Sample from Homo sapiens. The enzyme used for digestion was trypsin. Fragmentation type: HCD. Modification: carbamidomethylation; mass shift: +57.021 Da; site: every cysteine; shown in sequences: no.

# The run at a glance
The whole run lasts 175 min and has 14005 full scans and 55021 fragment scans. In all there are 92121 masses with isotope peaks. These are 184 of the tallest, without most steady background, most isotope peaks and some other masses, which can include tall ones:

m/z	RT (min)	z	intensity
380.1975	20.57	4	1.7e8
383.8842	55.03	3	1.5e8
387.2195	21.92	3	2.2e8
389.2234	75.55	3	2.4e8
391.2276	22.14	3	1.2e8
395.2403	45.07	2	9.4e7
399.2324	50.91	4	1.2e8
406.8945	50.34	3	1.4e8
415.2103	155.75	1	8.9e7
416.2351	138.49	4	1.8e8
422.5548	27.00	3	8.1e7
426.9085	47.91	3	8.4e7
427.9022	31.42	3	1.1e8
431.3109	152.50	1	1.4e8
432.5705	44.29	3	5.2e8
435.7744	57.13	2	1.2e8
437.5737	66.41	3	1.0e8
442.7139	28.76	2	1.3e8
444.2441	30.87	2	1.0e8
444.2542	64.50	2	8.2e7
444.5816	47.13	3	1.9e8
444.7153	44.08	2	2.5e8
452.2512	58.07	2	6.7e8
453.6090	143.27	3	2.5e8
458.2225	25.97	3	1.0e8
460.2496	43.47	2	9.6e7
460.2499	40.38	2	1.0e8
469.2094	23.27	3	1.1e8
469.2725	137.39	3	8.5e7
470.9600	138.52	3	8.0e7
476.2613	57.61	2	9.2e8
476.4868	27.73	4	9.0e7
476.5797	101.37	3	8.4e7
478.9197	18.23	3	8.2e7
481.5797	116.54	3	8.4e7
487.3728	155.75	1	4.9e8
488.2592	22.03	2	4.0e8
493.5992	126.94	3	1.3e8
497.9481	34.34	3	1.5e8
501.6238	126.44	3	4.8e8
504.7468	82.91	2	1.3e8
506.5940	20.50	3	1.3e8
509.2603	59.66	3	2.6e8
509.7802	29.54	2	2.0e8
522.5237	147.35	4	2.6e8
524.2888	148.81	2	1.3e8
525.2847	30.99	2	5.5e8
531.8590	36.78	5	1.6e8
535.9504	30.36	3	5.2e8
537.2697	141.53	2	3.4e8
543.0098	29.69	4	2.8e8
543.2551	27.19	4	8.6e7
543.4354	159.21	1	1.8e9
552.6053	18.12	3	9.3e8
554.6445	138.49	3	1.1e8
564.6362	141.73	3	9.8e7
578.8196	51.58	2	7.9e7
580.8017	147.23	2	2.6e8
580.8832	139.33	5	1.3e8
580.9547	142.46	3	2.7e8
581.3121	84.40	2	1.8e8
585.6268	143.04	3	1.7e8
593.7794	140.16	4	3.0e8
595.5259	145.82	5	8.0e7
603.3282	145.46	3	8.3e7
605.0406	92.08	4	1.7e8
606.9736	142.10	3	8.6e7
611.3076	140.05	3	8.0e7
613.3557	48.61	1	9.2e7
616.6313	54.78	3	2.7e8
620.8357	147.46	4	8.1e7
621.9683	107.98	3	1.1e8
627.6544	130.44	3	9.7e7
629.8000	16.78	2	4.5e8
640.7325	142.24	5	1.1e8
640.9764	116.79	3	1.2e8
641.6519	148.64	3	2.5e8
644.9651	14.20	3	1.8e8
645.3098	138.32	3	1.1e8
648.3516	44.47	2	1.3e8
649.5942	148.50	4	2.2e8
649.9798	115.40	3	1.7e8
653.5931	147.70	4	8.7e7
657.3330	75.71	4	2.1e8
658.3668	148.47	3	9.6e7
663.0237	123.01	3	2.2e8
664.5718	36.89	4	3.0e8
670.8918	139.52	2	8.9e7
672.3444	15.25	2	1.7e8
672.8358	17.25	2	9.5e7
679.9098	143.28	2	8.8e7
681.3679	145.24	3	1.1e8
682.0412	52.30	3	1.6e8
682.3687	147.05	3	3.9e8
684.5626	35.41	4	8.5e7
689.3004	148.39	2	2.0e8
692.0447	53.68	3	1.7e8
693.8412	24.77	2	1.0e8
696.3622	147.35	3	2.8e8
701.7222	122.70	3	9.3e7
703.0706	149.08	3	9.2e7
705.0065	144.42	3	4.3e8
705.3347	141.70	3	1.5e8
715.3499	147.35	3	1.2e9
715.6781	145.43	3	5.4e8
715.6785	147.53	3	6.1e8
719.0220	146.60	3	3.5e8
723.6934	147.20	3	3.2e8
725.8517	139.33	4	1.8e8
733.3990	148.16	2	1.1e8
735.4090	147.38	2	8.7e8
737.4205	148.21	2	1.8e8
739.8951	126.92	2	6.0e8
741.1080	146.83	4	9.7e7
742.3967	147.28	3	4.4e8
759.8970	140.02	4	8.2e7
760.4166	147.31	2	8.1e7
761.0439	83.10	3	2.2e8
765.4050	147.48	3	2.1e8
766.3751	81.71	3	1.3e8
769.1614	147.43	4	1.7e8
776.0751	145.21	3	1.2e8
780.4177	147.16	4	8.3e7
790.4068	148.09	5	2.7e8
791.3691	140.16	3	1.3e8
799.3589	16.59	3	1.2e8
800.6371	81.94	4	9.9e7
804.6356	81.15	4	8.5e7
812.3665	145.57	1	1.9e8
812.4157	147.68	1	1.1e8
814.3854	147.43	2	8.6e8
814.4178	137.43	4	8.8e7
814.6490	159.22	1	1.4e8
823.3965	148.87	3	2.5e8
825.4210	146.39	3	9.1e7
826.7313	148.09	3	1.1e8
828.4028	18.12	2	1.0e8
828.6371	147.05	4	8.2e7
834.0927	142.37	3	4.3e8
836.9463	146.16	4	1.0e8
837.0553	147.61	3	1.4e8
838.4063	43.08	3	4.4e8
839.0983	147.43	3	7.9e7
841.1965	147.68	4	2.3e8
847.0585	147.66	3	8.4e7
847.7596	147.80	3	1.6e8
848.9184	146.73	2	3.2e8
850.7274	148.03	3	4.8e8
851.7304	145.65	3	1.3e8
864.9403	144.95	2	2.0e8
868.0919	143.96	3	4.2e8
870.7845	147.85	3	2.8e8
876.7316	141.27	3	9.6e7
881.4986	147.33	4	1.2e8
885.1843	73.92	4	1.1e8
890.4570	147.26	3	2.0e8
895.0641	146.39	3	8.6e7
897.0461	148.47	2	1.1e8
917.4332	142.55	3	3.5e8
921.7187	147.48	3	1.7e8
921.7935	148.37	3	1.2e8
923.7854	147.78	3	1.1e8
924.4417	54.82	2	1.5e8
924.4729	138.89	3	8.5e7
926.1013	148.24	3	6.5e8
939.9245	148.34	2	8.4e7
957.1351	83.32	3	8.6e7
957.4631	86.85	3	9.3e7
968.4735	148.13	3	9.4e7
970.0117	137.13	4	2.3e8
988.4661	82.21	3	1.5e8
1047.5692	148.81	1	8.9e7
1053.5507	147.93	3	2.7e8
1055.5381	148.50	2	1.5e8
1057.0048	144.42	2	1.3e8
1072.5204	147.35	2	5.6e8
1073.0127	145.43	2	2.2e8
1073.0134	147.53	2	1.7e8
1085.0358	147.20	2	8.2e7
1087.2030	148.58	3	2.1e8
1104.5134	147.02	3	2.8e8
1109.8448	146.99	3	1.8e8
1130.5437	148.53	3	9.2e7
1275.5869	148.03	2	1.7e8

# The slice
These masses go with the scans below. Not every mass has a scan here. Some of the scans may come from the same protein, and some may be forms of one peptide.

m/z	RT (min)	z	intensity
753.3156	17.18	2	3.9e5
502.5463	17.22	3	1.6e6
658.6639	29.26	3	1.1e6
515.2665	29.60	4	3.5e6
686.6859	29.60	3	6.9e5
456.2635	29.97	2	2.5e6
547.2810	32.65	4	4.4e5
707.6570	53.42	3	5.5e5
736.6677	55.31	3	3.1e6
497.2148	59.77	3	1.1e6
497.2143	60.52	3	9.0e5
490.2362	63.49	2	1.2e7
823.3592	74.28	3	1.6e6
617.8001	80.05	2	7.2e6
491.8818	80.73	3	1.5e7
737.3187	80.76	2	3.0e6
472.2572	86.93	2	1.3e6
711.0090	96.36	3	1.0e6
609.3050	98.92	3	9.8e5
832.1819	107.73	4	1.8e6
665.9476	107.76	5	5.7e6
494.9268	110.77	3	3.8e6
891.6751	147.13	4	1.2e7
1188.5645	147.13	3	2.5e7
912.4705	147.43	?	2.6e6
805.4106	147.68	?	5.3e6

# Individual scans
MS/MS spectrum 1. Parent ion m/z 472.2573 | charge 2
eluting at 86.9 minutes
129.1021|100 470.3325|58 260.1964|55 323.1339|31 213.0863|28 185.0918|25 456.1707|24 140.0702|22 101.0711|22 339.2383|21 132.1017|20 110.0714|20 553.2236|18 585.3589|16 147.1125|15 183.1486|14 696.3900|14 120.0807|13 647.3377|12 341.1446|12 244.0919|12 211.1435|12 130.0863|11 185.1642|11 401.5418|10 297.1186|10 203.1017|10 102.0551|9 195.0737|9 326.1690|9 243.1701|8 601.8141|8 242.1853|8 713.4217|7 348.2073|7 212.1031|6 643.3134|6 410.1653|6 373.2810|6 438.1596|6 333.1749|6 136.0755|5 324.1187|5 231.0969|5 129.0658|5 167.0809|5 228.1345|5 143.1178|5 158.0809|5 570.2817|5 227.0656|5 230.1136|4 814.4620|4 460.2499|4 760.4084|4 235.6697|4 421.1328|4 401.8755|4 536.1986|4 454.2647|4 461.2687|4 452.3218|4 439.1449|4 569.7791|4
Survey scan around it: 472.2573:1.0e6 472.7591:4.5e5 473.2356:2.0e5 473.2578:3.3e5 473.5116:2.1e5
Ions assigned:
* 132.10 = y1
* 260.20 = y2
* 373.28 = y3
* 470.33 = y4
* 235.67 = y4^2+
* 585.36 = y5
* 713.42 = y6
* 814.46 = y7
* 231.10 = b2
* 242.19 = y2-H2O
* 243.17 = y2-NH3
* 452.32 = y4-H2O
* 696.39 = y6-NH3
* 348.21 = y6-H2O^2+
* 213.09 = b2-H2O
* 341.14 = b3-H2O
* 456.17 = b4-H2O
* 553.22 = b5-H2O
* 102.06 = a1
* 203.10 = a2
* 326.17 = internal DPL
* 339.24 = internal PLK
* 454.26 = internal DPLK
* 101.07 = Imm-Q
Possible peptides: {"ETQDPLKL": "99%"}
Source protein: Protein bassoon (BSN, Q9UPA5)

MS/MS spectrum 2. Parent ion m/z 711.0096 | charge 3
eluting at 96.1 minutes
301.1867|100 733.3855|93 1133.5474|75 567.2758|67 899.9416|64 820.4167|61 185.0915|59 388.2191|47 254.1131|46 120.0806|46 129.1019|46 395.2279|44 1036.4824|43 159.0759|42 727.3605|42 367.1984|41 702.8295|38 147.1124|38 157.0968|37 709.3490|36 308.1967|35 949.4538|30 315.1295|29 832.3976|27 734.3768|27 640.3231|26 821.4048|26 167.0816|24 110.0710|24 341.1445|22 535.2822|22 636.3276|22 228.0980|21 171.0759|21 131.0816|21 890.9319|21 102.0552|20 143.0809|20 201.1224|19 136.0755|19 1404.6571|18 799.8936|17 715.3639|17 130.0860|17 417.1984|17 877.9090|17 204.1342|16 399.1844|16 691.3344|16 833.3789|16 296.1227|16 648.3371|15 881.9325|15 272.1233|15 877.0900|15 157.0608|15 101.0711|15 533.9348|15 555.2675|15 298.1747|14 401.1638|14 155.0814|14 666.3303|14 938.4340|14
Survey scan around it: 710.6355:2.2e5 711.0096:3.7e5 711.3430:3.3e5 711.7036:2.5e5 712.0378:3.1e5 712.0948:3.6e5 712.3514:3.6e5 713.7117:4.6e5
Ions assigned:
* 147.11 = y1
* 204.13 = y2
* 301.19 = y3
* 388.22 = y4
* 535.28 = y5
* 636.33 = y6
* 733.39 = y7
* 367.20 = y7^2+
* 820.42 = y8
* 949.45 = y9
* 1036.48 = y10
* 1133.55 = y11
* 567.28 = y11^2+
* 1404.66 = y14
* 702.83 = y14^2+
* 899.94 = y18^2+
* 159.08 = b2
* 640.32 = b7
* 727.36 = b8
* 129.10 = y1-H2O
* 130.09 = y1-NH3
* 715.36 = y7-H2O
* 890.93 = y18-H2O^2+
* 228.10 = b3-H2O
* 315.13 = b4-H2O
* 709.35 = b8-H2O
* 131.08 = a2
* 155.08 = internal PG
* 157.10 = internal SP-CO
* 167.08 = internal SP-H2O
* 185.09 = internal SP
* 201.12 = internal LS
* 254.11 = internal SSP-H2O
* 272.12 = internal SSP
* 298.17 = internal PLS
* 308.20 = internal PPL
* 395.23 = internal SPPL
* 401.16 = internal SPSE
* 102.06 = Imm-E
* 120.08 = Imm-F
Possible peptides: {"ASSSPPLSPSSPSESPTFSPGK": "99%"}
Source protein: Protein bassoon (BSN, Q9UPA5)

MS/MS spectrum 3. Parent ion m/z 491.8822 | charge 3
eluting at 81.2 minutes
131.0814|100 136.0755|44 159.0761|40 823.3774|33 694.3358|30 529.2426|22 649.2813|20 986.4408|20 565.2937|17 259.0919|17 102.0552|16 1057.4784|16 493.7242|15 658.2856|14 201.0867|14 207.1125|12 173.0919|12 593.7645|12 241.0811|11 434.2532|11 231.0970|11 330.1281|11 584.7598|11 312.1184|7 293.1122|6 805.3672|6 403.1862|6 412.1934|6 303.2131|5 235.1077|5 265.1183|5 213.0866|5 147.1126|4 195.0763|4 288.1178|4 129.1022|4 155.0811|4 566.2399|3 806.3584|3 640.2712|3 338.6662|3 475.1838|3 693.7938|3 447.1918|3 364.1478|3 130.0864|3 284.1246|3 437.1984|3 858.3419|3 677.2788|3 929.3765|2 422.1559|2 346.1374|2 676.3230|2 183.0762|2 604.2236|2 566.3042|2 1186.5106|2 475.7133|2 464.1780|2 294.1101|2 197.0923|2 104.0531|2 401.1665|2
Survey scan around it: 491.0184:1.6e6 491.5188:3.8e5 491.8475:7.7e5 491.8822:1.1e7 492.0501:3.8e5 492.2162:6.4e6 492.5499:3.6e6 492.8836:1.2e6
Ions assigned:
* 147.11 = y1
* 303.21 = y2
* 434.25 = y3
* 565.29 = y4
* 694.34 = y5
* 823.38 = y6
* 412.19 = y6^2+
* 986.44 = y7
* 493.72 = y7^2+
* 1057.48 = y8
* 529.24 = y8^2+
* 1186.51 = y9
* 593.76 = y9^2+
* 658.29 = y10^2+
* 159.08 = b2
* 288.12 = b3
* 129.10 = y1-H2O
* 130.09 = y1-NH3
* 676.32 = y5-H2O
* 338.67 = y5-H2O^2+
* 805.37 = y6-H2O
* 806.36 = y6-NH3
* 403.19 = y6-H2O^2+
* 584.76 = y9-H2O^2+
* 649.28 = y10-H2O^2+
* 131.08 = a2
* 173.09 = internal AE-CO
* 183.08 = internal AE-H2O
* 201.09 = internal AE
* 207.11 = internal AY-CO
* 231.10 = internal EE-CO
* 235.11 = internal AY
* 241.08 = internal EE-H2O
* 259.09 = internal EE
* 265.12 = internal YE-CO
* 293.11 = internal YE
* 312.12 = internal AEE-H2O
* 330.13 = internal AEE
* 346.14 = internal EAY-H2O
* 364.15 = internal EAY
* 401.17 = internal AEEA
* 422.16 = internal YEE
* 102.06 = Imm-E
* 104.05 = Imm-M
* 136.08 = Imm-Y
Possible peptides: {"SAEEAYEEMMRK": "99%"}
Source protein: Protein bassoon (BSN, Q9UPA5)

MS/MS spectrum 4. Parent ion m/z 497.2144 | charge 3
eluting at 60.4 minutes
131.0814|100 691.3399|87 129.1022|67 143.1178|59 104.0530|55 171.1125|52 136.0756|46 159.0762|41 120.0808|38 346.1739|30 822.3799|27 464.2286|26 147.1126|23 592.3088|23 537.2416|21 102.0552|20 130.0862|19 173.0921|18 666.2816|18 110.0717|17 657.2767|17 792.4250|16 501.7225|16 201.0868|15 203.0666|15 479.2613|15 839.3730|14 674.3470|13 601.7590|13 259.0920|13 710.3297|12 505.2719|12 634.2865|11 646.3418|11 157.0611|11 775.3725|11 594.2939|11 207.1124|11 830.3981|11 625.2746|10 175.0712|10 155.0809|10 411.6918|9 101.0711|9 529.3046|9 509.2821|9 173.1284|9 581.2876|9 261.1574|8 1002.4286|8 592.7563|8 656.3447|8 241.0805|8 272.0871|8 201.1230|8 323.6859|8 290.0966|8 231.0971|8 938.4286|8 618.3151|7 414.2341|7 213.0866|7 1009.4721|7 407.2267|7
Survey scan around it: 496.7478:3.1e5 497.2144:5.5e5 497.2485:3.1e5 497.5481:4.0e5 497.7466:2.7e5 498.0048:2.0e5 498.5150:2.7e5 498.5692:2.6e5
Relative to scan 3, the neutral mass is about 16.00 Da heavier. Recurring here: scan 3's b2 and y1. Shifted by that mass, divided by the ion's charge: that scan's y4 to 581.29, y5 to 710.33, y6 to 839.37, y7 to 1002.43, y7^2+ to 501.72.
Ions assigned:
* 147.11 = y1
* 581.29 = y4
* 710.33 = y5
* 839.37 = y6
* 1002.43 = y7
* 501.72 = y7^2+
* 537.24 = y8^2+
* 601.76 = y9^2+
* 666.28 = y10^2+
* 159.08 = b2
* 129.10 = y1-H2O
* 130.09 = y1-NH3
* 775.37 = y6-CH4SO
* 1009.47 = y8-CH4SO
* 592.76 = y9-H2O^2+
* 634.29 = y10-CH4SO^2+
* 657.28 = y10-H2O^2+
* 131.08 = a2
* 102.06 = Imm-E
* 104.05 = Imm-M
* 136.08 = Imm-Y
Possible peptides: {"SAEEAYEEM[Oxidation]MRK": "55%", "SAEEAYEEMM[Oxidation]RK": "40%"}
Source protein: Protein bassoon (BSN, Q9UPA5)

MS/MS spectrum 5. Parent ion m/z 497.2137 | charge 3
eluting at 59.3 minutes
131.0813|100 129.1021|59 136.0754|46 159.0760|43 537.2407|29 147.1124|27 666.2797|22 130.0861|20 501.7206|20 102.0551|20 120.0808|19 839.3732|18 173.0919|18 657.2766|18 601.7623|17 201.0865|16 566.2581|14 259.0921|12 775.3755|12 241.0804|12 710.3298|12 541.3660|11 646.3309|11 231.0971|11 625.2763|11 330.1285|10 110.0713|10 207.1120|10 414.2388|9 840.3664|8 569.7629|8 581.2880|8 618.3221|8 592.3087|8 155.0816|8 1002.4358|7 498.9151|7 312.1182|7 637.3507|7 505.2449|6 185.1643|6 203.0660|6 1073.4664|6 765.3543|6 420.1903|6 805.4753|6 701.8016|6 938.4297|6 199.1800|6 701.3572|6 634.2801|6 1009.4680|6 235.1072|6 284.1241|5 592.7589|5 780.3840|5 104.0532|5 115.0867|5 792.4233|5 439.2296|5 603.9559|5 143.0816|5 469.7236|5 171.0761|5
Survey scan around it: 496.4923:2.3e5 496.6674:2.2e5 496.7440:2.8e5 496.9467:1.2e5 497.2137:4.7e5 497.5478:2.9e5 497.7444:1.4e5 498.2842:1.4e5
Relative to scan 3, the neutral mass is about 15.99 Da heavier. Shared peaks include that scan's b2 and y1. Shifted by that mass, divided by the ion's charge: that scan's y4 to 581.29, y5 to 710.33, y6 to 839.37, y6^2+ to 420.19, y7 to 1002.44.
Ions assigned:
* 147.11 = y1
* 581.29 = y4
* 710.33 = y5
* 839.37 = y6
* 420.19 = y6^2+
* 1002.44 = y7
* 501.72 = y7^2+
* 1073.47 = y8
* 537.24 = y8^2+
* 601.76 = y9^2+
* 666.28 = y10^2+
* 701.80 = y11^2+
* 159.08 = b2
* 129.10 = y1-H2O
* 130.09 = y1-NH3
* 646.33 = y5-CH4SO
* 775.38 = y6-CH4SO
* 469.72 = y7-CH4SO^2+
* 1009.47 = y8-CH4SO
* 505.24 = y8-CH4SO^2+
* 569.76 = y9-CH4SO^2+
* 592.76 = y9-H2O^2+
* 634.28 = y10-CH4SO^2+
* 657.28 = y10-H2O^2+
* 131.08 = a2
* 173.09 = internal AE-CO
* 201.09 = internal AE
* 207.11 = internal AY-CO
* 231.10 = internal EE-CO
* 235.11 = internal AY
* 241.08 = internal EE-H2O
* 259.09 = internal EE
* 312.12 = internal AEE-H2O
* 330.13 = internal AEE
* 102.06 = Imm-E
* 104.05 = Imm-M
* 136.08 = Imm-Y
Possible peptides: {"SAEEAYEEM[Oxidation]MRK": "65%", "SAEEAYEEMM[Oxidation]RK": "35%"}
Source protein: Protein bassoon (BSN, Q9UPA5)

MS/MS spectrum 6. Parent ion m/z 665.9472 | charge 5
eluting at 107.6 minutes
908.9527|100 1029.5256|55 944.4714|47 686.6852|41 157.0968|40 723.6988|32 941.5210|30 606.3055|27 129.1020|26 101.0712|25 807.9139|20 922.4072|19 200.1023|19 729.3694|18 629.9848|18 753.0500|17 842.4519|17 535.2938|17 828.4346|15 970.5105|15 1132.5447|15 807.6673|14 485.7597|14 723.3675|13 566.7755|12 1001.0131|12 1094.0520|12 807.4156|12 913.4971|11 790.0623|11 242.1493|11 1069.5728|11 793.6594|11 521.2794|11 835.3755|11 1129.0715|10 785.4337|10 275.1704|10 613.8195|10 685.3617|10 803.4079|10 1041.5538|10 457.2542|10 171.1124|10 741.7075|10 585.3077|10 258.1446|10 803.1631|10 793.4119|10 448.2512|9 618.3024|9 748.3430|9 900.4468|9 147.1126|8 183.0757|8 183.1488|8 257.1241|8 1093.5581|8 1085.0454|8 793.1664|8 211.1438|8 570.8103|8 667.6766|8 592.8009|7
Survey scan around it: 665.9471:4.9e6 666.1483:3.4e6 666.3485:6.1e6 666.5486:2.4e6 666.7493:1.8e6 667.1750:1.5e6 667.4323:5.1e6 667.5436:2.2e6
Ions assigned:
* 147.11 = y1
* 275.17 = y2
* 748.34 = y7
* 835.38 = y8
* 922.41 = y9
* 1132.54 = y11
* 566.78 = y11^2+
* 908.95 = y17^2+
* 606.31 = y17^3+
* 944.47 = y18^2+
* 629.98 = y18^3+
* 1001.01 = y19^2+
* 667.68 = y19^3+
* 1029.53 = y20^2+
* 686.69 = y20^3+
* 1093.56 = y21^2+
* 729.37 = y21^3+
* 1129.07 = y22^2+
* 753.05 = y22^3+
* 157.10 = b2
* 618.30 = b6
* 828.43 = b8
* 941.52 = b9
* 1069.57 = b10
* 535.29 = b10^2+
* 570.81 = b11^2+
* 258.14 = y2-NH3
* 900.45 = y17-NH3^2+
* 1085.05 = y21-NH3^2+
* 129.10 = a2
* 171.11 = internal GL
* 183.15 = internal PL-CO
* 200.10 = internal QA
* 211.14 = internal PL
* 242.15 = internal LQ
* 257.12 = internal AQG
* 685.36 = internal PSERSK
* 101.07 = Imm-Q
* 1094.05 = y21^2+ M+1
Possible peptides: {"VGSSMRPLLQAQGLAPSERSKPLSSGTGEEQK": "99%"}
Source protein: Protein bassoon (BSN, Q9UPA5)

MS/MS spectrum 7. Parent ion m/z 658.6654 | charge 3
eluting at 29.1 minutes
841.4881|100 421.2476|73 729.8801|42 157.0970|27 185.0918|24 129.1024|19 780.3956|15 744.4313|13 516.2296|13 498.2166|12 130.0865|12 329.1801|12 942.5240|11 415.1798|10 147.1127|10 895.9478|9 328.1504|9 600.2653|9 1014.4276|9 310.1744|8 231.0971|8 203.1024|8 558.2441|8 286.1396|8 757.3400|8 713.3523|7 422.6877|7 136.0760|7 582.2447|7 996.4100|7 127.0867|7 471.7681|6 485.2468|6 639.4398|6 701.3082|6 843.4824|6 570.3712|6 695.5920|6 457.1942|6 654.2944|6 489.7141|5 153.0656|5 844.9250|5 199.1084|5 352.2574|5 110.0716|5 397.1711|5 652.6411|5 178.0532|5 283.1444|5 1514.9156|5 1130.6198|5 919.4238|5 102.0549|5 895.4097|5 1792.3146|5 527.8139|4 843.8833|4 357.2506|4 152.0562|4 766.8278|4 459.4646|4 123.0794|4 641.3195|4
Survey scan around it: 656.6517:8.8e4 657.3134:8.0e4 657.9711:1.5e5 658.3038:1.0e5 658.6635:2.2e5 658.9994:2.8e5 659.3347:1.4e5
Ions assigned:
* 147.11 = y1
* 357.25 = y3
* 570.37 = y5
* 744.43 = y7
* 841.49 = y8
* 421.25 = y8^2+
* 471.77 = y9^2+
* 1130.62 = y11
* 729.88 = y15^2+
* 844.93 = y17^2+
* 185.09 = b2
* 286.14 = b3
* 415.18 = b4
* 516.23 = b5
* 757.34 = b8
* 129.10 = y1-H2O
* 130.09 = y1-NH3
* 397.17 = b4-H2O
* 498.22 = b5-H2O
* 1014.43 = b11-H2O
* 157.10 = a2
* 199.11 = internal PT
* 203.10 = internal TT
* 231.10 = internal TE
* 328.15 = internal PTE
* 485.25 = internal PSSGR
* 102.05 = Imm-E
Possible peptides: {"SPTETPSGSSTTPSSGRPLK": "99%"}
Source protein: Protein bassoon (BSN, Q9UPA5)

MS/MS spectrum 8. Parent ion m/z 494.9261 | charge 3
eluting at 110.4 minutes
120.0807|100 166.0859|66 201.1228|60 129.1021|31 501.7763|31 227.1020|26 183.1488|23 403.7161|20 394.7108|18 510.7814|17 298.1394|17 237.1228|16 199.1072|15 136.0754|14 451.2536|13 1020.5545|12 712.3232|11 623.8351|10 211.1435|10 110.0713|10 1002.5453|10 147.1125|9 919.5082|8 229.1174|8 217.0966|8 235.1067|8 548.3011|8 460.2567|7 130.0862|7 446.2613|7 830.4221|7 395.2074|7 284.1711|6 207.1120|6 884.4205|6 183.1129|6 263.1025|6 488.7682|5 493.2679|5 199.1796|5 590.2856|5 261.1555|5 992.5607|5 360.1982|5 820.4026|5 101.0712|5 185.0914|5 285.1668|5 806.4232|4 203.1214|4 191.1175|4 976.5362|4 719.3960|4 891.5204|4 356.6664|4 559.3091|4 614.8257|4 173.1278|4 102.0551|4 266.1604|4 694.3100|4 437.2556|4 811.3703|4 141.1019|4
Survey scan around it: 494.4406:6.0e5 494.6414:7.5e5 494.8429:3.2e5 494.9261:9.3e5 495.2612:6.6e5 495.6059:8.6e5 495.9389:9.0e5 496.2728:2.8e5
Ions assigned:
* 166.09 = y1
* 237.12 = y2
* 285.17 = b2
* 719.40 = b6
* 360.20 = b6^2+
* 806.42 = b7
* 403.72 = b7^2+
* 919.51 = b8
* 460.26 = b8^2+
* 1020.55 = b9
* 510.78 = b9^2+
* 559.31 = b10^2+
* 623.84 = b11^2+
* 394.71 = b7-H2O^2+
* 395.21 = b7-NH3^2+
* 451.25 = b8-H2O^2+
* 1002.55 = b9-H2O
* 501.78 = b9-H2O^2+
* 614.83 = b11-H2O^2+
* 101.07 = a1
* 992.56 = a9
* 173.13 = internal SL-CO
* 183.11 = internal SL-H2O
* 199.11 = internal TP
* 201.12 = internal SL
* 227.10 = internal PE
* 298.14 = internal PEA
* 102.06 = Imm-E
* 110.07 = Imm-H
* 120.08 = Imm-F
Possible peptides: {"QRPHSLSITPEAF": "99%"}
Source protein: Protein bassoon (BSN, Q9UPA5)

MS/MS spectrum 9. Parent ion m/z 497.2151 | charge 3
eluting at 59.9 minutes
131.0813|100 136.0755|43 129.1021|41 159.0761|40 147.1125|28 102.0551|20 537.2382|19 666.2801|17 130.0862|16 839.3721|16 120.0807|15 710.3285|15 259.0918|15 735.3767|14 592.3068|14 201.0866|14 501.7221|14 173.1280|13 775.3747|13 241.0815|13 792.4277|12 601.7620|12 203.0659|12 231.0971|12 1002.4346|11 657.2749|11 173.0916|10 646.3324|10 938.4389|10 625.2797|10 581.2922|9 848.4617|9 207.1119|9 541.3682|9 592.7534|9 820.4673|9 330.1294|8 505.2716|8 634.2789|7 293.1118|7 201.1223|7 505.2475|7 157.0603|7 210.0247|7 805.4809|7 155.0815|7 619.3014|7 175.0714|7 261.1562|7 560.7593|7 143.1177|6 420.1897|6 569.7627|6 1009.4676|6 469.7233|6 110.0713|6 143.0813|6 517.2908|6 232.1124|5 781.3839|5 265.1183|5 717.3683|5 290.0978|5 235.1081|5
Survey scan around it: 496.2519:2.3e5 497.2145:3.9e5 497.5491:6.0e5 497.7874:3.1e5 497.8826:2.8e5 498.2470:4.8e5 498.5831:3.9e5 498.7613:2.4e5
Compared with scan 3, the neutral mass is about 16.00 Da heavier. Shared peaks include that scan's b2 and y1. Shifted by that mass, divided by the ion's charge: that scan's y4 to 581.29, y5 to 710.33, y6 to 839.37, y6^2+ to 420.19, y7 to 1002.43.
Ions assigned:
* 147.11 = y1
* 581.29 = y4
* 710.33 = y5
* 839.37 = y6
* 420.19 = y6^2+
* 1002.43 = y7
* 501.72 = y7^2+
* 537.24 = y8^2+
* 601.76 = y9^2+
* 666.28 = y10^2+
* 159.08 = b2
* 129.10 = y1-H2O
* 130.09 = y1-NH3
* 517.29 = y4-CH4SO
* 646.33 = y5-CH4SO
* 775.37 = y6-CH4SO
* 938.44 = y7-CH4SO
* 469.72 = y7-CH4SO^2+
* 1009.47 = y8-CH4SO
* 569.76 = y9-CH4SO^2+
* 592.75 = y9-H2O^2+
* 634.28 = y10-CH4SO^2+
* 657.27 = y10-H2O^2+
* 131.08 = a2
* 173.09 = internal AE-CO
* 201.09 = internal AE
* 207.11 = internal AY-CO
* 231.10 = internal EE-CO
* 235.11 = internal AY
* 241.08 = internal EE-H2O
* 259.09 = internal EE
* 265.12 = internal YE-CO
* 293.11 = internal YE
* 330.13 = internal AEE
* 102.06 = Imm-E
* 136.08 = Imm-Y
Possible peptides: {"SAEEAYEEM[Oxidation]MRK": "60%", "SAEEAYEEMM[Oxidation]RK": "40%"}
Source protein: Protein bassoon (BSN, Q9UPA5)

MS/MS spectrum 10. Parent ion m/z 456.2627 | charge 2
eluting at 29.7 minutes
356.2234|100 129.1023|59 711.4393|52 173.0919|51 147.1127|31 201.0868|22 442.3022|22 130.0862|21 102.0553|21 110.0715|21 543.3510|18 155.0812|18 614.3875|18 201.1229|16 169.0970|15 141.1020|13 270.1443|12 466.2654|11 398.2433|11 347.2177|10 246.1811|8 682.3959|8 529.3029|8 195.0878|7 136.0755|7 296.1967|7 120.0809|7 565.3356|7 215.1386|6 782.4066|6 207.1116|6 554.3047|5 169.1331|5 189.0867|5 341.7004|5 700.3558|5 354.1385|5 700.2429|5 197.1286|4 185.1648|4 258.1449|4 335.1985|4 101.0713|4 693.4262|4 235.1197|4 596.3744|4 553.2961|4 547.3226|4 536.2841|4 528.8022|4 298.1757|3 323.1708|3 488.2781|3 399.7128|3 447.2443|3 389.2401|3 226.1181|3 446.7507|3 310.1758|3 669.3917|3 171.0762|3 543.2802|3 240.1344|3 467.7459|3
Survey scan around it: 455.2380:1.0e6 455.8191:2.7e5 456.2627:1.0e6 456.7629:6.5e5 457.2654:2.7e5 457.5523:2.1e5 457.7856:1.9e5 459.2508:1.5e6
Ions assigned:
* 147.11 = y1
* 246.18 = y2
* 442.30 = y4
* 543.35 = y5
* 614.39 = y6
* 711.44 = y7
* 356.22 = y7^2+
* 201.09 = b2
* 129.10 = y1-H2O
* 130.09 = y1-NH3
* 596.37 = y6-H2O
* 693.43 = y7-H2O
* 347.22 = y7-H2O^2+
* 173.09 = a2
* 270.14 = a3
* 141.10 = internal PA-CO
* 169.10 = internal PA
* 169.13 = internal PV-CO
* 197.13 = internal PV
* 296.20 = internal PVV
* 298.18 = internal TPV
* 466.27 = internal PATPV
* 565.34 = internal PATPVV
* 102.06 = Imm-E
Possible peptides: {"AEPATPVVK": "99%"}
Source protein: Protein bassoon (BSN, Q9UPA5)

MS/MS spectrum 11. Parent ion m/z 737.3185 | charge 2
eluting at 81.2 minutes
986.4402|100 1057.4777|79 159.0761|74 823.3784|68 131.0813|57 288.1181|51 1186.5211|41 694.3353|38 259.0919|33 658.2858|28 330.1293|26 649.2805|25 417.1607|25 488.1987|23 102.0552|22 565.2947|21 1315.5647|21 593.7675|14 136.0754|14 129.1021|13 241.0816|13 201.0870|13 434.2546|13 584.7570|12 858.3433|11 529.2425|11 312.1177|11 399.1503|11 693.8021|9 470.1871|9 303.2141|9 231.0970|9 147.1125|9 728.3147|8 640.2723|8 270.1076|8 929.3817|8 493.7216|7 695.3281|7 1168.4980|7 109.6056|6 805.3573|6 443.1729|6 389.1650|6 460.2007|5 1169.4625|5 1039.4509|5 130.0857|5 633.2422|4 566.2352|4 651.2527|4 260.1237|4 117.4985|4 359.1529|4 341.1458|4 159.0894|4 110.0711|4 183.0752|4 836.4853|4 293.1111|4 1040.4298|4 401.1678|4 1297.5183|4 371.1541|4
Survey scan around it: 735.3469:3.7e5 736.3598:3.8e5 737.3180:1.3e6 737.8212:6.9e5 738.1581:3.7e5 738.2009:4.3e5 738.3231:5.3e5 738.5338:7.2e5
The same neutral mass as scan 3, in a different charge state and at about the same time. Recurring here: that scan's y6, y7, y7^2+, y8, y8^2+, y9, y9^2+ and y10^2+.
Ions assigned:
* 147.11 = y1
* 303.21 = y2
* 434.25 = y3
* 565.29 = y4
* 694.34 = y5
* 823.38 = y6
* 986.44 = y7
* 493.72 = y7^2+
* 1057.48 = y8
* 529.24 = y8^2+
* 1186.52 = y9
* 593.77 = y9^2+
* 1315.56 = y10
* 658.29 = y10^2+
* 693.80 = y11^2+
* 159.08 = b2
* 288.12 = b3
* 417.16 = b4
* 488.20 = b5
* 129.10 = y1-H2O
* 130.09 = y1-NH3
* 584.76 = y9-H2O^2+
* 649.28 = y10-H2O^2+
* 270.11 = b3-H2O
* 399.15 = b4-H2O
* 470.19 = b5-H2O
* 131.08 = a2
* 260.12 = a3
* 389.17 = a4
* 460.20 = a5
* 728.31 = precursor-H2O^2+
* 183.08 = internal AE-H2O
* 201.09 = internal AE
* 231.10 = internal EE-CO
* 241.08 = internal EE-H2O
* 259.09 = internal EE
* 293.11 = internal YE
* 312.12 = internal AEE-H2O
* 330.13 = internal AEE
* 401.17 = internal AEEA
* 102.06 = Imm-E
* 136.08 = Imm-Y
Possible peptides: {"SAEEAYEEMMRK": "99%"}
Source protein: Protein bassoon (BSN, Q9UPA5)

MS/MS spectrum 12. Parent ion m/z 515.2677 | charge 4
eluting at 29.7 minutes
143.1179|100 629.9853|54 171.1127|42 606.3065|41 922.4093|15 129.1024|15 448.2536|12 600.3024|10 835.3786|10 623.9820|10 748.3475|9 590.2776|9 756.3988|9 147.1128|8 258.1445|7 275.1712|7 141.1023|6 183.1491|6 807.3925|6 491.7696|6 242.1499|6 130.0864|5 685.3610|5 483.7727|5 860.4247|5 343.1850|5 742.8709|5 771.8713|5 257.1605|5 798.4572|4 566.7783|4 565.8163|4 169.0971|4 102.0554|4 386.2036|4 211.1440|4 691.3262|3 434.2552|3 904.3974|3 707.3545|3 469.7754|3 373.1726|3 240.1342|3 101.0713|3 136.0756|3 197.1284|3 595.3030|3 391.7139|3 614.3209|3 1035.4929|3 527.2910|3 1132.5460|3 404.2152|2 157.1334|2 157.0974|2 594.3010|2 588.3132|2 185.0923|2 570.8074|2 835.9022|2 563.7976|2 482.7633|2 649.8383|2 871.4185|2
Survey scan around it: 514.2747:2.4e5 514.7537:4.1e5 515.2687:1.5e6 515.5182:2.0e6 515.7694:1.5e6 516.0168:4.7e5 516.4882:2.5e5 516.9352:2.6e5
Compared with scan 6, the neutral mass is about 1267.66 Da lighter. Shared peaks include scan 6's y2, y7, y8, y9, y11, y11^2+, y17^3+ and y18^3+.
Ions assigned:
* 147.11 = y1
* 275.17 = y2
* 404.22 = y3
* 590.28 = y5
* 691.33 = y6
* 748.35 = y7
* 835.38 = y8
* 922.41 = y9
* 1035.49 = y10
* 1132.55 = y11
* 566.78 = y11^2+
* 860.42 = y16^2+
* 606.31 = y17^3+
* 629.99 = y18^3+
* 171.11 = b2
* 242.15 = b3
* 595.30 = b18^3+
* 129.10 = y1-H2O
* 130.09 = y1-NH3
* 257.16 = y2-H2O
* 258.14 = y2-NH3
* 386.20 = y3-H2O
* 904.40 = y9-H2O
* 143.12 = a2
* 141.10 = internal AP-CO
* 157.10 = internal PS-CO
* 169.10 = internal AP
* 183.15 = internal PL-CO
* 185.09 = internal PS
* 211.14 = internal PL
* 685.36 = internal PSERSK
* 101.07 = Imm-Q
* 102.06 = Imm-E
Possible peptides: {"GLAPSERSKPLSSGTGEEQK": "99%"}
Source protein: Protein bassoon (BSN, Q9UPA5)

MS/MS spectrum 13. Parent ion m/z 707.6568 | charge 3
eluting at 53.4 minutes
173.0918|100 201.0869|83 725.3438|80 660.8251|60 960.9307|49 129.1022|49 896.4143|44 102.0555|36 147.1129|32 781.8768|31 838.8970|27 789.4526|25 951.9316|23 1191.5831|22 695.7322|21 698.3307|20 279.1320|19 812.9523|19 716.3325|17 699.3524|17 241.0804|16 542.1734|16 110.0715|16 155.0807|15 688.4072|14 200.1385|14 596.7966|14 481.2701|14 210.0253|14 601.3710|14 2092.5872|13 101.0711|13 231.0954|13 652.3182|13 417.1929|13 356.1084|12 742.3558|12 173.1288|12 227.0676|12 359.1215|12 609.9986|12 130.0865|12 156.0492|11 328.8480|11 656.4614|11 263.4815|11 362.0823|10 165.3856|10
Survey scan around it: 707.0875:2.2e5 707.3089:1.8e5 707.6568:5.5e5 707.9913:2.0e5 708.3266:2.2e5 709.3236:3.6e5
Ions assigned:
* 147.11 = y1
* 601.37 = y6
* 688.41 = y7
* 789.45 = y8
* 481.27 = y10^2+
* 1191.58 = y12
* 660.83 = y13^2+
* 725.34 = y14^2+
* 781.88 = y15^2+
* 838.90 = y16^2+
* 896.41 = y17^2+
* 960.93 = y18^2+
* 201.09 = b2
* 129.10 = y1-H2O
* 130.09 = y1-NH3
* 200.14 = y2-H2O
* 652.32 = y13-NH3^2+
* 716.33 = y14-H2O^2+
* 951.93 = y18-H2O^2+
* 542.17 = b5-NH3
* 173.09 = a2
* 102.06 = Imm-E
Possible peptides: {"AEEDNLEEDDTATSGRGLAK": "99%"}
Source protein: Protein bassoon (BSN, Q9UPA5)

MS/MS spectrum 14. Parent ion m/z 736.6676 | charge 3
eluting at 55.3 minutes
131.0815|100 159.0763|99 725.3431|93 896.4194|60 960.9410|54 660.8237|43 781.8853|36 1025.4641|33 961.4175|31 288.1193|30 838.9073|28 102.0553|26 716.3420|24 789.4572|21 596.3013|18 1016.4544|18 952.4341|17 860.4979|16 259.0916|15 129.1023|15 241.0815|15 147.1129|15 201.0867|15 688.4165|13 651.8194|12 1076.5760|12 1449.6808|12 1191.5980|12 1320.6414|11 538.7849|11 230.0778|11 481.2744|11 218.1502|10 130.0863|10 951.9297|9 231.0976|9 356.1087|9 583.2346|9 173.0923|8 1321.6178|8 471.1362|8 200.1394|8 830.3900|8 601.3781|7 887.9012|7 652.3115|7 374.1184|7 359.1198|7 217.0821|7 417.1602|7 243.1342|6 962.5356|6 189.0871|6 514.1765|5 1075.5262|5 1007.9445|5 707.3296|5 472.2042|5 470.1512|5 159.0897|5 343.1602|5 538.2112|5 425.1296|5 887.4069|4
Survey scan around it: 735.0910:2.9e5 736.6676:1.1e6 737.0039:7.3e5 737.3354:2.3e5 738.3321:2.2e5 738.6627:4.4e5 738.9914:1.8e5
Compared with scan 13, the neutral mass is about 87.03 Da heavier. Shared peaks include that scan's y10^2+, y12, y13^2+, y14^2+, y15^2+, y16^2+, y17^2+ and y18^2+. Shifted by that mass: that scan's b2 to 288.12 (b3 here).
Ions assigned:
* 147.11 = y1
* 218.15 = y2
* 601.38 = y6
* 688.42 = y7
* 789.46 = y8
* 860.50 = y9
* 481.27 = y10^2+
* 1076.58 = y11
* 538.78 = y11^2+
* 1191.60 = y12
* 596.30 = y12^2+
* 1320.64 = y13
* 660.82 = y13^2+
* 1449.68 = y14
* 725.34 = y14^2+
* 781.89 = y15^2+
* 838.91 = y16^2+
* 896.42 = y17^2+
* 960.94 = y18^2+
* 1025.46 = y19^2+
* 159.08 = b2
* 288.12 = b3
* 417.16 = b4
* 129.10 = y1-H2O
* 130.09 = y1-NH3
* 200.14 = y2-H2O
* 651.82 = y13-H2O^2+
* 652.31 = y13-NH3^2+
* 716.34 = y14-H2O^2+
* 830.39 = y16-NH3^2+
* 887.90 = y17-NH3^2+
* 951.93 = y18-H2O^2+
* 952.43 = y18-NH3^2+
* 1016.45 = y19-H2O^2+
* 514.18 = b5-H2O
* 131.08 = a2
* 173.09 = internal TA
* 189.09 = internal TS
* 201.09 = internal AE
* 217.08 = internal DT
* 230.08 = internal DN
* 231.10 = internal EE-CO
* 241.08 = internal EE-H2O
* 243.13 = internal LE
* 259.09 = internal EE
* 343.16 = internal DNL
* 356.11 = internal EED-H2O
* 359.12 = internal EDN
* 374.12 = internal EED
* 472.20 = internal EDNL
* 102.06 = Imm-E
Possible peptides: {"SAEEDNLEEDDTATSGRGLAK": "99%"}
Source protein: Protein bassoon (BSN, Q9UPA5)

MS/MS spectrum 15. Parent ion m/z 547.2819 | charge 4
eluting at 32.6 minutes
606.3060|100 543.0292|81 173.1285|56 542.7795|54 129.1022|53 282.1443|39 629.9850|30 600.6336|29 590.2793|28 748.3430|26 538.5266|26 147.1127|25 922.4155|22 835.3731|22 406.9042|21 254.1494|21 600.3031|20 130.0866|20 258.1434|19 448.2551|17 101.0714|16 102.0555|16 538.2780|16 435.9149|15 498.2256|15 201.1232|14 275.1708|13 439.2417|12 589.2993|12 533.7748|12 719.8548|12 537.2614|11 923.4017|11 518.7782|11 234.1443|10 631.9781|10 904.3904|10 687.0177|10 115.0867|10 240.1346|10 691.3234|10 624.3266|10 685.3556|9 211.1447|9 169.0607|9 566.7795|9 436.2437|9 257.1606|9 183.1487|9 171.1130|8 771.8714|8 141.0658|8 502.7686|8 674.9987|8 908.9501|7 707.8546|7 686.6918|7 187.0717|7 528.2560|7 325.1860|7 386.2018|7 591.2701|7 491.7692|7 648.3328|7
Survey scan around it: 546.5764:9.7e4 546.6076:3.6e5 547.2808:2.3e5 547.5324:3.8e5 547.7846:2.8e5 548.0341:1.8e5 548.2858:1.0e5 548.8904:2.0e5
Compared with scan 12, this peptide measures about 128.06 Da heavier. Shared peaks include that scan's y5, y6, y7, y8, y9, y11^2+, y17^3+ and y18^3+.
Ions assigned:
* 147.11 = y1
* 275.17 = y2
* 590.28 = y5
* 691.32 = y6
* 748.34 = y7
* 835.37 = y8
* 922.42 = y9
* 566.78 = y11^2+
* 908.95 = y17^2+
* 606.31 = y17^3+
* 629.99 = y18^3+
* 686.69 = y20^3+
* 129.10 = y1-H2O
* 130.09 = y1-NH3
* 257.16 = y2-H2O
* 258.14 = y2-NH3
* 386.20 = y3-H2O
* 904.39 = y9-H2O
* 169.06 = b2-NH3
* 282.14 = b3-NH3
* 537.26 = b6-NH3
* 518.78 = b10-H2O^2+
* 101.07 = a1
* 542.78 = precursor-H2O^4+
* 543.03 = precursor-NH3^4+
* 171.11 = internal GL
* 173.13 = internal LS-CO
* 183.15 = internal PL-CO
* 187.07 = internal GE
* 201.12 = internal LS
* 211.14 = internal PL
* 102.06 = Imm-E
Possible peptides: {"QGLAPSERSKPLSSGTGEEQK": "99%"}
Source protein: Protein bassoon (BSN, Q9UPA5)

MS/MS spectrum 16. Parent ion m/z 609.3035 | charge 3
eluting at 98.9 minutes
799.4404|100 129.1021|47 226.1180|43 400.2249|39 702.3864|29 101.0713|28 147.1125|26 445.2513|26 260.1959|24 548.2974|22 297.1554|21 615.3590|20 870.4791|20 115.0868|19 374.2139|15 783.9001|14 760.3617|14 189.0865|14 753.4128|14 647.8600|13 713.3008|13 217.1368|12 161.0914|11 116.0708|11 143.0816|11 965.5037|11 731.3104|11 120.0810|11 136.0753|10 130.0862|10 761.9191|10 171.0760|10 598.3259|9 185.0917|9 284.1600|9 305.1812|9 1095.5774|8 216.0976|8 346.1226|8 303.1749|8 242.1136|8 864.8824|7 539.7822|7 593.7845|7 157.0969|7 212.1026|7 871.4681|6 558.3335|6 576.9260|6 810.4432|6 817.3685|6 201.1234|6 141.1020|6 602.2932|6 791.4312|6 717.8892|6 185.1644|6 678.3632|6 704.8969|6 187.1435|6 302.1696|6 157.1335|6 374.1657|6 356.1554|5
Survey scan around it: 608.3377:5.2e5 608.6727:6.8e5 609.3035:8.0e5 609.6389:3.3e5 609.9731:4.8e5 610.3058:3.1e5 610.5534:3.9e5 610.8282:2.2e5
Ions assigned:
* 303.17 = y3
* 374.21 = y4
* 445.25 = y5
* 558.33 = y6
* 615.36 = y7
* 702.39 = y8
* 799.44 = y9
* 400.22 = y9^2+
* 870.48 = y10
* 1095.58 = y12
* 548.30 = y12^2+
* 374.17 = b4
* 731.31 = b7
* 598.33 = y7-NH3
* 539.78 = y12-NH3^2+
* 356.16 = b4-H2O
* 713.30 = b7-H2O
* 242.11 = internal PSG
* 297.16 = internal PQA
* 346.12 = internal TED
* 101.07 = Imm-Q
Possible peptides: {"GSQTEDLPQAPSGLAAAGR": "99%"}
Source protein: Protein bassoon (BSN, Q9UPA5)

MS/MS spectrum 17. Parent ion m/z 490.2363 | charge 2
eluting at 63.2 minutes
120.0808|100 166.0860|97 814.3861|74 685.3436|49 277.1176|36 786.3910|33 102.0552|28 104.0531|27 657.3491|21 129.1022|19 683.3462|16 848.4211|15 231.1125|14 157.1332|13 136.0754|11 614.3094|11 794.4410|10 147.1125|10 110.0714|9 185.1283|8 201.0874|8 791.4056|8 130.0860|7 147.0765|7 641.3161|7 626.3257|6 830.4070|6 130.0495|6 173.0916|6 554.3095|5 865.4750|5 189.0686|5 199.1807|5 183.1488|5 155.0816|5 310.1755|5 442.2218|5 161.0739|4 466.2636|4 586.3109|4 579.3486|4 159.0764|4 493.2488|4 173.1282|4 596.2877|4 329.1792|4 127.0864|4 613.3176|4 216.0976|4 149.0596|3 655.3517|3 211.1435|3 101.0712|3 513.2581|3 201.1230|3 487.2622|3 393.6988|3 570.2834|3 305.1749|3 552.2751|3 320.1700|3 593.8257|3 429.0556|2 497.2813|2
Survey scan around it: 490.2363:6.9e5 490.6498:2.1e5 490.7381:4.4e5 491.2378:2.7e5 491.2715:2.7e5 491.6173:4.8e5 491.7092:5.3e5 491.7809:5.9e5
Ions assigned:
* 166.09 = y1
* 791.41 = y7
* 848.42 = y8
* 189.07 = b2
* 442.22 = b4
* 513.26 = b5
* 614.31 = b6
* 685.34 = b7
* 814.39 = b8
* 277.12 = y2-H2O
* 830.41 = y8-H2O
* 161.07 = a2
* 586.31 = a6
* 657.35 = a7
* 786.39 = a8
* 127.09 = internal GP-CO
* 155.08 = internal GP
* 173.09 = internal AT
* 201.09 = internal AE
* 497.28 = internal PRATA
* 626.33 = internal PRATAE
* 102.06 = Imm-E
* 104.05 = Imm-M
* 120.08 = Imm-F
Possible peptides: {"MGPRATAEF": "99%"}
Source protein: Protein bassoon (BSN, Q9UPA5)

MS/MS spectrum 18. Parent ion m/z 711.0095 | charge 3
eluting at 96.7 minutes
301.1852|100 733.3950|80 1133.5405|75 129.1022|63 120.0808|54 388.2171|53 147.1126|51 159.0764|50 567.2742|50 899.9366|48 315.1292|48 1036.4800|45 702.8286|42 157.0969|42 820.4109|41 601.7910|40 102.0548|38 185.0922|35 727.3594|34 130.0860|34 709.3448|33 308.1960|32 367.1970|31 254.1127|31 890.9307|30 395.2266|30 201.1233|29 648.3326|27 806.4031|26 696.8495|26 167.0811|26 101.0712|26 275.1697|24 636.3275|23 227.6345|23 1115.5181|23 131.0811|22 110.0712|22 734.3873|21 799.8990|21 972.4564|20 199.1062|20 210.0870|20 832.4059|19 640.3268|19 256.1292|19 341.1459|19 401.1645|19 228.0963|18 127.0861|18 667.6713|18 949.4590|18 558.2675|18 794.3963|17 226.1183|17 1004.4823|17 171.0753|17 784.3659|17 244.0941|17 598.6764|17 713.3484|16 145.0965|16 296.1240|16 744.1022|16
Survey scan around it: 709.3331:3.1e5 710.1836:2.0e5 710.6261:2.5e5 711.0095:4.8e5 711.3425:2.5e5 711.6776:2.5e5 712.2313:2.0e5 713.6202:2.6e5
The same precursor as scan 2. Recurring here: scan 2's y7^2+, y8, y9, y10, y11, y11^2+, y14^2+ and y18^2+.
Ions assigned:
* 147.11 = y1
* 301.19 = y3
* 388.22 = y4
* 636.33 = y6
* 733.40 = y7
* 367.20 = y7^2+
* 820.41 = y8
* 949.46 = y9
* 1036.48 = y10
* 1133.54 = y11
* 567.27 = y11^2+
* 702.83 = y14^2+
* 899.94 = y18^2+
* 159.08 = b2
* 640.33 = b7
* 727.36 = b8
* 129.10 = y1-H2O
* 130.09 = y1-NH3
* 1115.52 = y11-H2O
* 558.27 = y11-H2O^2+
* 601.79 = y12-H2O^2+
* 890.93 = y18-H2O^2+
* 228.10 = b3-H2O
* 315.13 = b4-H2O
* 709.34 = b8-H2O
* 806.40 = b9-H2O
* 131.08 = a2
* 157.10 = internal SP-CO
* 167.08 = internal SP-H2O
* 185.09 = internal SP
* 199.11 = internal PT
* 201.12 = internal LS
* 308.20 = internal PPL
* 395.23 = internal SPPL
* 401.16 = internal SPSE
* 102.05 = Imm-E
* 120.08 = Imm-F
Possible peptides: {"ASSSPPLSPSSPSESPTFSPGK": "99%"}
Source protein: Protein bassoon (BSN, Q9UPA5)

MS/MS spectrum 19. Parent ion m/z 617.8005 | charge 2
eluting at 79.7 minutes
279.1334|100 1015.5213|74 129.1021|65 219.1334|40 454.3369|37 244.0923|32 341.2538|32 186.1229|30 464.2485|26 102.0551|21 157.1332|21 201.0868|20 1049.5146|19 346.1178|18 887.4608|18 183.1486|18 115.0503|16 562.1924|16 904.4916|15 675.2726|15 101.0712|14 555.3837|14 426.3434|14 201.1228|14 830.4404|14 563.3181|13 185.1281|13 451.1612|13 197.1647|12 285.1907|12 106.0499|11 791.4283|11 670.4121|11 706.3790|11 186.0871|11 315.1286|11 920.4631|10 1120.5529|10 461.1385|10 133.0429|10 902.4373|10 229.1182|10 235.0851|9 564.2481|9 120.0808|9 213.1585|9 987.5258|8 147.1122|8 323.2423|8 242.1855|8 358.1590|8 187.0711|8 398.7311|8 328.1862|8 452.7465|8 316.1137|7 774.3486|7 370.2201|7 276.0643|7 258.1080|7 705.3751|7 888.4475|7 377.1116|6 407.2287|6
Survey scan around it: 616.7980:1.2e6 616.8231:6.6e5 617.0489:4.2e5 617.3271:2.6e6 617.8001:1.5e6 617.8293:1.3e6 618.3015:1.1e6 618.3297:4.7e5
Ions assigned:
* 279.13 = y2
* 407.23 = y3
* 464.25 = y4
* 563.32 = y5
* 791.43 = y7
* 920.46 = y8
* 1120.55 = y10
* 115.05 = b2
* 244.09 = b3
* 315.13 = b4
* 258.11 = internal GEA
* 285.19 = internal VGK
* 316.11 = internal AED
* 328.19 = internal DLV
* 358.16 = internal EDL
* 102.06 = Imm-E
Possible peptides: {"GGEAEDLVGKPY": "99%"}
Source protein: Protein bassoon (BSN, Q9UPA5)

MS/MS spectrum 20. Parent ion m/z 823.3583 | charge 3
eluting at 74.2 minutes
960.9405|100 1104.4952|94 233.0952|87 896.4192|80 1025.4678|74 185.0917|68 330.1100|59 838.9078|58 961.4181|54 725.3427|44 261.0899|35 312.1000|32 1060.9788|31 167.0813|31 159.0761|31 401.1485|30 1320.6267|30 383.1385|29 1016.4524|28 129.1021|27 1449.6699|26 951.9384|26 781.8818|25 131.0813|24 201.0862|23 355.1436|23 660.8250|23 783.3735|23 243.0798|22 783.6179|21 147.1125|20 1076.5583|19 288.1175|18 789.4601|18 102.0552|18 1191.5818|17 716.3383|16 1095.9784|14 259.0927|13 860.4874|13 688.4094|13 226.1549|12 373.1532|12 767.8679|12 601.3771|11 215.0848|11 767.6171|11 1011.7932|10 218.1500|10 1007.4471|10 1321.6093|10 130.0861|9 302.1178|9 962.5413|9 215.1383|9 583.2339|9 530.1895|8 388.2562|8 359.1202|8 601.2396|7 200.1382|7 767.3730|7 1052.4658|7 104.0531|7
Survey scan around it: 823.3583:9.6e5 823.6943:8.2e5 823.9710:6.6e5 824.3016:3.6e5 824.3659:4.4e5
Compared with scan 14, the neutral mass is about 260.07 Da heavier. The peaks in common include scan 14's y13^2+, y14, y14^2+, y15^2+, y16^2+, y17^2+, y18^2+ and y19^2+.
Ions assigned:
* 147.11 = y1
* 218.15 = y2
* 388.26 = y4
* 601.38 = y6
* 688.41 = y7
* 789.46 = y8
* 860.49 = y9
* 1076.56 = y11
* 1191.58 = y12
* 1320.63 = y13
* 660.83 = y13^2+
* 1449.67 = y14
* 725.34 = y14^2+
* 781.88 = y15^2+
* 838.91 = y16^2+
* 896.42 = y17^2+
* 960.94 = y18^2+
* 1025.47 = y19^2+
* 1060.98 = y20^2+
* 1104.50 = y21^2+
* 261.09 = b2
* 129.10 = y1-H2O
* 130.09 = y1-NH3
* 200.14 = y2-H2O
* 716.34 = y14-H2O^2+
* 951.94 = y18-H2O^2+
* 1016.45 = y19-H2O^2+
* 1052.47 = y20-NH3^2+
* 1095.98 = y21-NH3^2+
* 243.08 = b2-H2O
* 330.11 = b3-H2O
* 401.15 = b4-H2O
* 530.19 = b5-H2O
* 102.06 = a1
* 233.10 = a2
* 131.08 = internal SA-CO
* 159.08 = internal SA
* 201.09 = internal AE
* 259.09 = internal EE
* 288.12 = internal SAE
* 359.12 = internal EDN
* 104.05 = Imm-M
Possible peptides: {"EMSAEEDNLEEDDTATSGRGLAK": "99%"}
Source protein: Protein bassoon (BSN, Q9UPA5)

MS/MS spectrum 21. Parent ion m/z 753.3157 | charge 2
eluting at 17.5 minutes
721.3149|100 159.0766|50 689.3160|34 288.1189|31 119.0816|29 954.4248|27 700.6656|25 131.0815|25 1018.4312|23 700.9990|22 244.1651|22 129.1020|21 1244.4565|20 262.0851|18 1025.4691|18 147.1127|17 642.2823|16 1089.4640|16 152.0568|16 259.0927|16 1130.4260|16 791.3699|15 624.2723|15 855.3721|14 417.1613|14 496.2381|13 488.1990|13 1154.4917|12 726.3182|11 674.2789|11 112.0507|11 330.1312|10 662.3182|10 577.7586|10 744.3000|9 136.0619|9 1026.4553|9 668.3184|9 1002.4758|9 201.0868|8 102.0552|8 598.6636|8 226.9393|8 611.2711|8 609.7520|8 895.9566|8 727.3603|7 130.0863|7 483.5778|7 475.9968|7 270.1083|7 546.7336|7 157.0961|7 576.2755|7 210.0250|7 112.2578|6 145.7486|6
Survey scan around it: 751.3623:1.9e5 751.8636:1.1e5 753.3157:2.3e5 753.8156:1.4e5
Relative to scan 3, the neutral mass is about 31.99 Da heavier. Shared peaks include scan 3's b2, b3 and y1. Shifted by that mass, divided by the ion's charge: scan 3's y5 to 726.32, y6 to 855.37, y7 to 1018.43, y8 to 1089.46, y9^2+ to 609.75.
Ions assigned:
* 147.11 = y1
* 726.32 = y5
* 855.37 = y6
* 1018.43 = y7
* 1089.46 = y8
* 609.75 = y9^2+
* 674.28 = y10^2+
* 159.08 = b2
* 288.12 = b3
* 417.16 = b4
* 488.20 = b5
* 129.10 = y1-H2O
* 130.09 = y1-NH3
* 791.37 = y6-CH4SO
* 1025.47 = y8-CH4SO
* 577.76 = y9-CH4SO^2+
* 642.28 = y10-CH4SO^2+
* 270.11 = b3-H2O
* 131.08 = a2
* 721.31 = precursor-CH4SO^2+
* 744.30 = precursor-H2O^2+
* 330.13 = internal AEE
* 102.06 = Imm-E
Possible peptides: {"SAEEAYEEM[Oxidation]M[Oxidation]RK": "99%"}
Source protein: Protein bassoon (BSN, Q9UPA5)

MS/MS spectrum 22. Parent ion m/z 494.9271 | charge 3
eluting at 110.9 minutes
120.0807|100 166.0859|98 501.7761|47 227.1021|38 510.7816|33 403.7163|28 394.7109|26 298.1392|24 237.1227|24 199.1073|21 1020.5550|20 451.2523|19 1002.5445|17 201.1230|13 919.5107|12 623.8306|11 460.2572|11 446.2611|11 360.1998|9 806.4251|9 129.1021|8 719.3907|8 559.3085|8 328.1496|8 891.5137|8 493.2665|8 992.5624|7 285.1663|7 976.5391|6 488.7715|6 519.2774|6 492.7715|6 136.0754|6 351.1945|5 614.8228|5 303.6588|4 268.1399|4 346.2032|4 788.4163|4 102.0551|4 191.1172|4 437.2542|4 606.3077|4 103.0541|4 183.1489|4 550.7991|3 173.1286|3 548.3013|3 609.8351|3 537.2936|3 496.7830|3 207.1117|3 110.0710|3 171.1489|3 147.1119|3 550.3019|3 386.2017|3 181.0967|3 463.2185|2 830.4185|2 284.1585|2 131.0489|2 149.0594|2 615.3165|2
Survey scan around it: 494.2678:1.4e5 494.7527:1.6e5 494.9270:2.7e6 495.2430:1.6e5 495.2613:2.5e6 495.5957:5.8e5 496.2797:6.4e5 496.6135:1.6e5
Same precursor as scan 8. Recurring here: scan 8's b8, b8^2+, b9, b9^2+, b10^2+, b11^2+, y1 and y2.
Ions assigned:
* 166.09 = y1
* 237.12 = y2
* 463.22 = y4
* 285.17 = b2
* 519.28 = b4
* 606.31 = b5
* 303.66 = b5^2+
* 719.39 = b6
* 360.20 = b6^2+
* 806.43 = b7
* 403.72 = b7^2+
* 919.51 = b8
* 460.26 = b8^2+
* 1020.56 = b9
* 510.78 = b9^2+
* 559.31 = b10^2+
* 623.83 = b11^2+
* 268.14 = b2-NH3
* 351.19 = b6-H2O^2+
* 788.42 = b7-H2O
* 394.71 = b7-H2O^2+
* 451.25 = b8-H2O^2+
* 1002.54 = b9-H2O
* 501.78 = b9-H2O^2+
* 550.30 = b10-H2O^2+
* 550.80 = b10-NH3^2+
* 614.82 = b11-H2O^2+
* 615.32 = b11-NH3^2+
* 891.51 = a8
* 992.56 = a9
* 173.13 = internal SL-CO
* 181.10 = internal TP-H2O
* 199.11 = internal TP
* 201.12 = internal SL
* 227.10 = internal PE
* 298.14 = internal PEA
* 328.15 = internal TPE
* 102.06 = Imm-E
* 110.07 = Imm-H
* 120.08 = Imm-F
Possible peptides: {"QRPHSLSITPEAF": "99%"}
Source protein: Protein bassoon (BSN, Q9UPA5)

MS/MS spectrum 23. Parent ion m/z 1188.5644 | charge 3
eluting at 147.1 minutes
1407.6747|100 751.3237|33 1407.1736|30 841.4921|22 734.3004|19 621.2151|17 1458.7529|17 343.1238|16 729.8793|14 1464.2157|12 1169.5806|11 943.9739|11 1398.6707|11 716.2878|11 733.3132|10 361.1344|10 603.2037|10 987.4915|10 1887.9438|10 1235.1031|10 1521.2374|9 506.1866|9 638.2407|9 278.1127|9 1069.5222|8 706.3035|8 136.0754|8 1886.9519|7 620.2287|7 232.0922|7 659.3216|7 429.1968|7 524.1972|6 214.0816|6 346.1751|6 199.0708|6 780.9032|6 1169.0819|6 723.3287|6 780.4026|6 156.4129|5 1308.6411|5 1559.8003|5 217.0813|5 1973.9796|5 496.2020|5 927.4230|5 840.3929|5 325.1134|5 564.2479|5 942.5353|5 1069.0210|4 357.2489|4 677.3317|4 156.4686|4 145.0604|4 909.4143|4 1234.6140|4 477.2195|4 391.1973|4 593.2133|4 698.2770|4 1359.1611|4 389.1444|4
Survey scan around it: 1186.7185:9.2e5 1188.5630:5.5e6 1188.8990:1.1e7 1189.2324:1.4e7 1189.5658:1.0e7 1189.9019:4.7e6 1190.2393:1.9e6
Compared with scan 7, this peptide measures about 1589.70 Da heavier. Shared peaks include that scan's y3, y8 and y15^2+.
Ions assigned:
* 357.25 = y3
* 841.49 = y8
* 942.54 = y9
* 1458.75 = y15
* 729.88 = y15^2+
* 1559.80 = y16
* 780.40 = y16^2+
* 1886.95 = y19
* 943.97 = y19^2+
* 1973.98 = y20
* 987.49 = y20^2+
* 1069.02 = y21^2+
* 1169.08 = y23^2+
* 1407.17 = y27^2+
* 145.06 = b2
* 232.09 = b3
* 361.13 = b4
* 524.20 = b5
* 638.24 = b6
* 751.32 = b7
* 1398.67 = y27-NH3^2+
* 214.08 = b3-H2O
* 343.12 = b4-H2O
* 506.19 = b5-H2O
* 620.23 = b6-H2O
* 621.22 = b6-NH3
* 733.31 = b7-H2O
* 734.30 = b7-NH3
* 496.20 = a5
* 723.33 = a7
* 199.07 = internal SE-H2O
* 217.08 = internal SE
* 278.11 = internal YN
* 346.18 = internal PTF
* 391.20 = internal YNL
* 429.20 = internal PTET
* 477.22 = internal PTFM
* 564.25 = internal PTFMS
* 677.33 = internal PTFMSL
* 136.08 = Imm-Y
* 780.90 = y16^2+ M+1
* 1069.52 = y21^2+ M+1
* 1169.58 = y23^2+ M+1
* 1887.94 = y19 M+1
Possible peptides: {"SGSEYNLPTFMSLYSPTETPSGSSTTPSSGRPLK": "90%"}
Source protein: Protein bassoon (BSN, Q9UPA5)

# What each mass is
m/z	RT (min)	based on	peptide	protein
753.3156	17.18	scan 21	SAEEAYEEM[Oxidation]M[Oxidation]RK	BSN
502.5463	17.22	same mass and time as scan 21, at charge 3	SAEEAYEEM[Oxidation]M[Oxidation]RK	BSN
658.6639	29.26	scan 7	SPTETPSGSSTTPSSGRPLK	BSN
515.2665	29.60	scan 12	GLAPSERSKPLSSGTGEEQK	BSN
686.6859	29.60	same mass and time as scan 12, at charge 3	GLAPSERSKPLSSGTGEEQK	BSN
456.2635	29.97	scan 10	AEPATPVVK	BSN
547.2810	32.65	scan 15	QGLAPSERSKPLSSGTGEEQK	BSN
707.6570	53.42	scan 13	AEEDNLEEDDTATSGRGLAK	BSN
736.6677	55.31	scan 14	SAEEDNLEEDDTATSGRGLAK	BSN
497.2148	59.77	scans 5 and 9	SAEEAYEEM[Oxidation]MRK (site uncertain)	BSN
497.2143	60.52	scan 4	SAEEAYEEM[Oxidation]MRK (site uncertain)	BSN
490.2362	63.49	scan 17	MGPRATAEF	BSN
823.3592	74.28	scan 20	EMSAEEDNLEEDDTATSGRGLAK	BSN
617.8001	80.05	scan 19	GGEAEDLVGKPY	BSN
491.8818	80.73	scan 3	SAEEAYEEMMRK	BSN
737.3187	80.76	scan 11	SAEEAYEEMMRK	BSN
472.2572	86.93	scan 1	ETQDPLKL	BSN
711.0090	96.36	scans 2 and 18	ASSSPPLSPSSPSESPTFSPGK	BSN
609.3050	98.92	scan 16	GSQTEDLPQAPSGLAAAGR	BSN
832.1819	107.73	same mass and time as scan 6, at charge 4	VGSSMRPLLQAQGLAPSERSKPLSSGTGEEQK	BSN
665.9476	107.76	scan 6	VGSSMRPLLQAQGLAPSERSKPLSSGTGEEQK	BSN
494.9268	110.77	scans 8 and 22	QRPHSLSITPEAF	BSN
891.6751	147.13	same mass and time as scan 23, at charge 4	SGSEYNLPTFMSLYSPTETPSGSSTTPSSGRPLK	BSN
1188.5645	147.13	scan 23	SGSEYNLPTFMSLYSPTETPSGSSTTPSSGRPLK	BSN
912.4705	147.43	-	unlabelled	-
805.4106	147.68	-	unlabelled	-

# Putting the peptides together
- Scans 1, 2, 3, 4, 5, 6, 7, 8, 9, 10, 11, 12, 13, 14, 15, 16, 17, 18, 19, 20, 21, 22 and 23: 16 peptides of Protein bassoon (BSN, Q9UPA5). These scans cover residues 642-650, 658-669, 727-771, 849-871, 1149-1194, 1349-1356, 1429-1447 and 1474-1504 of its 3926 residues.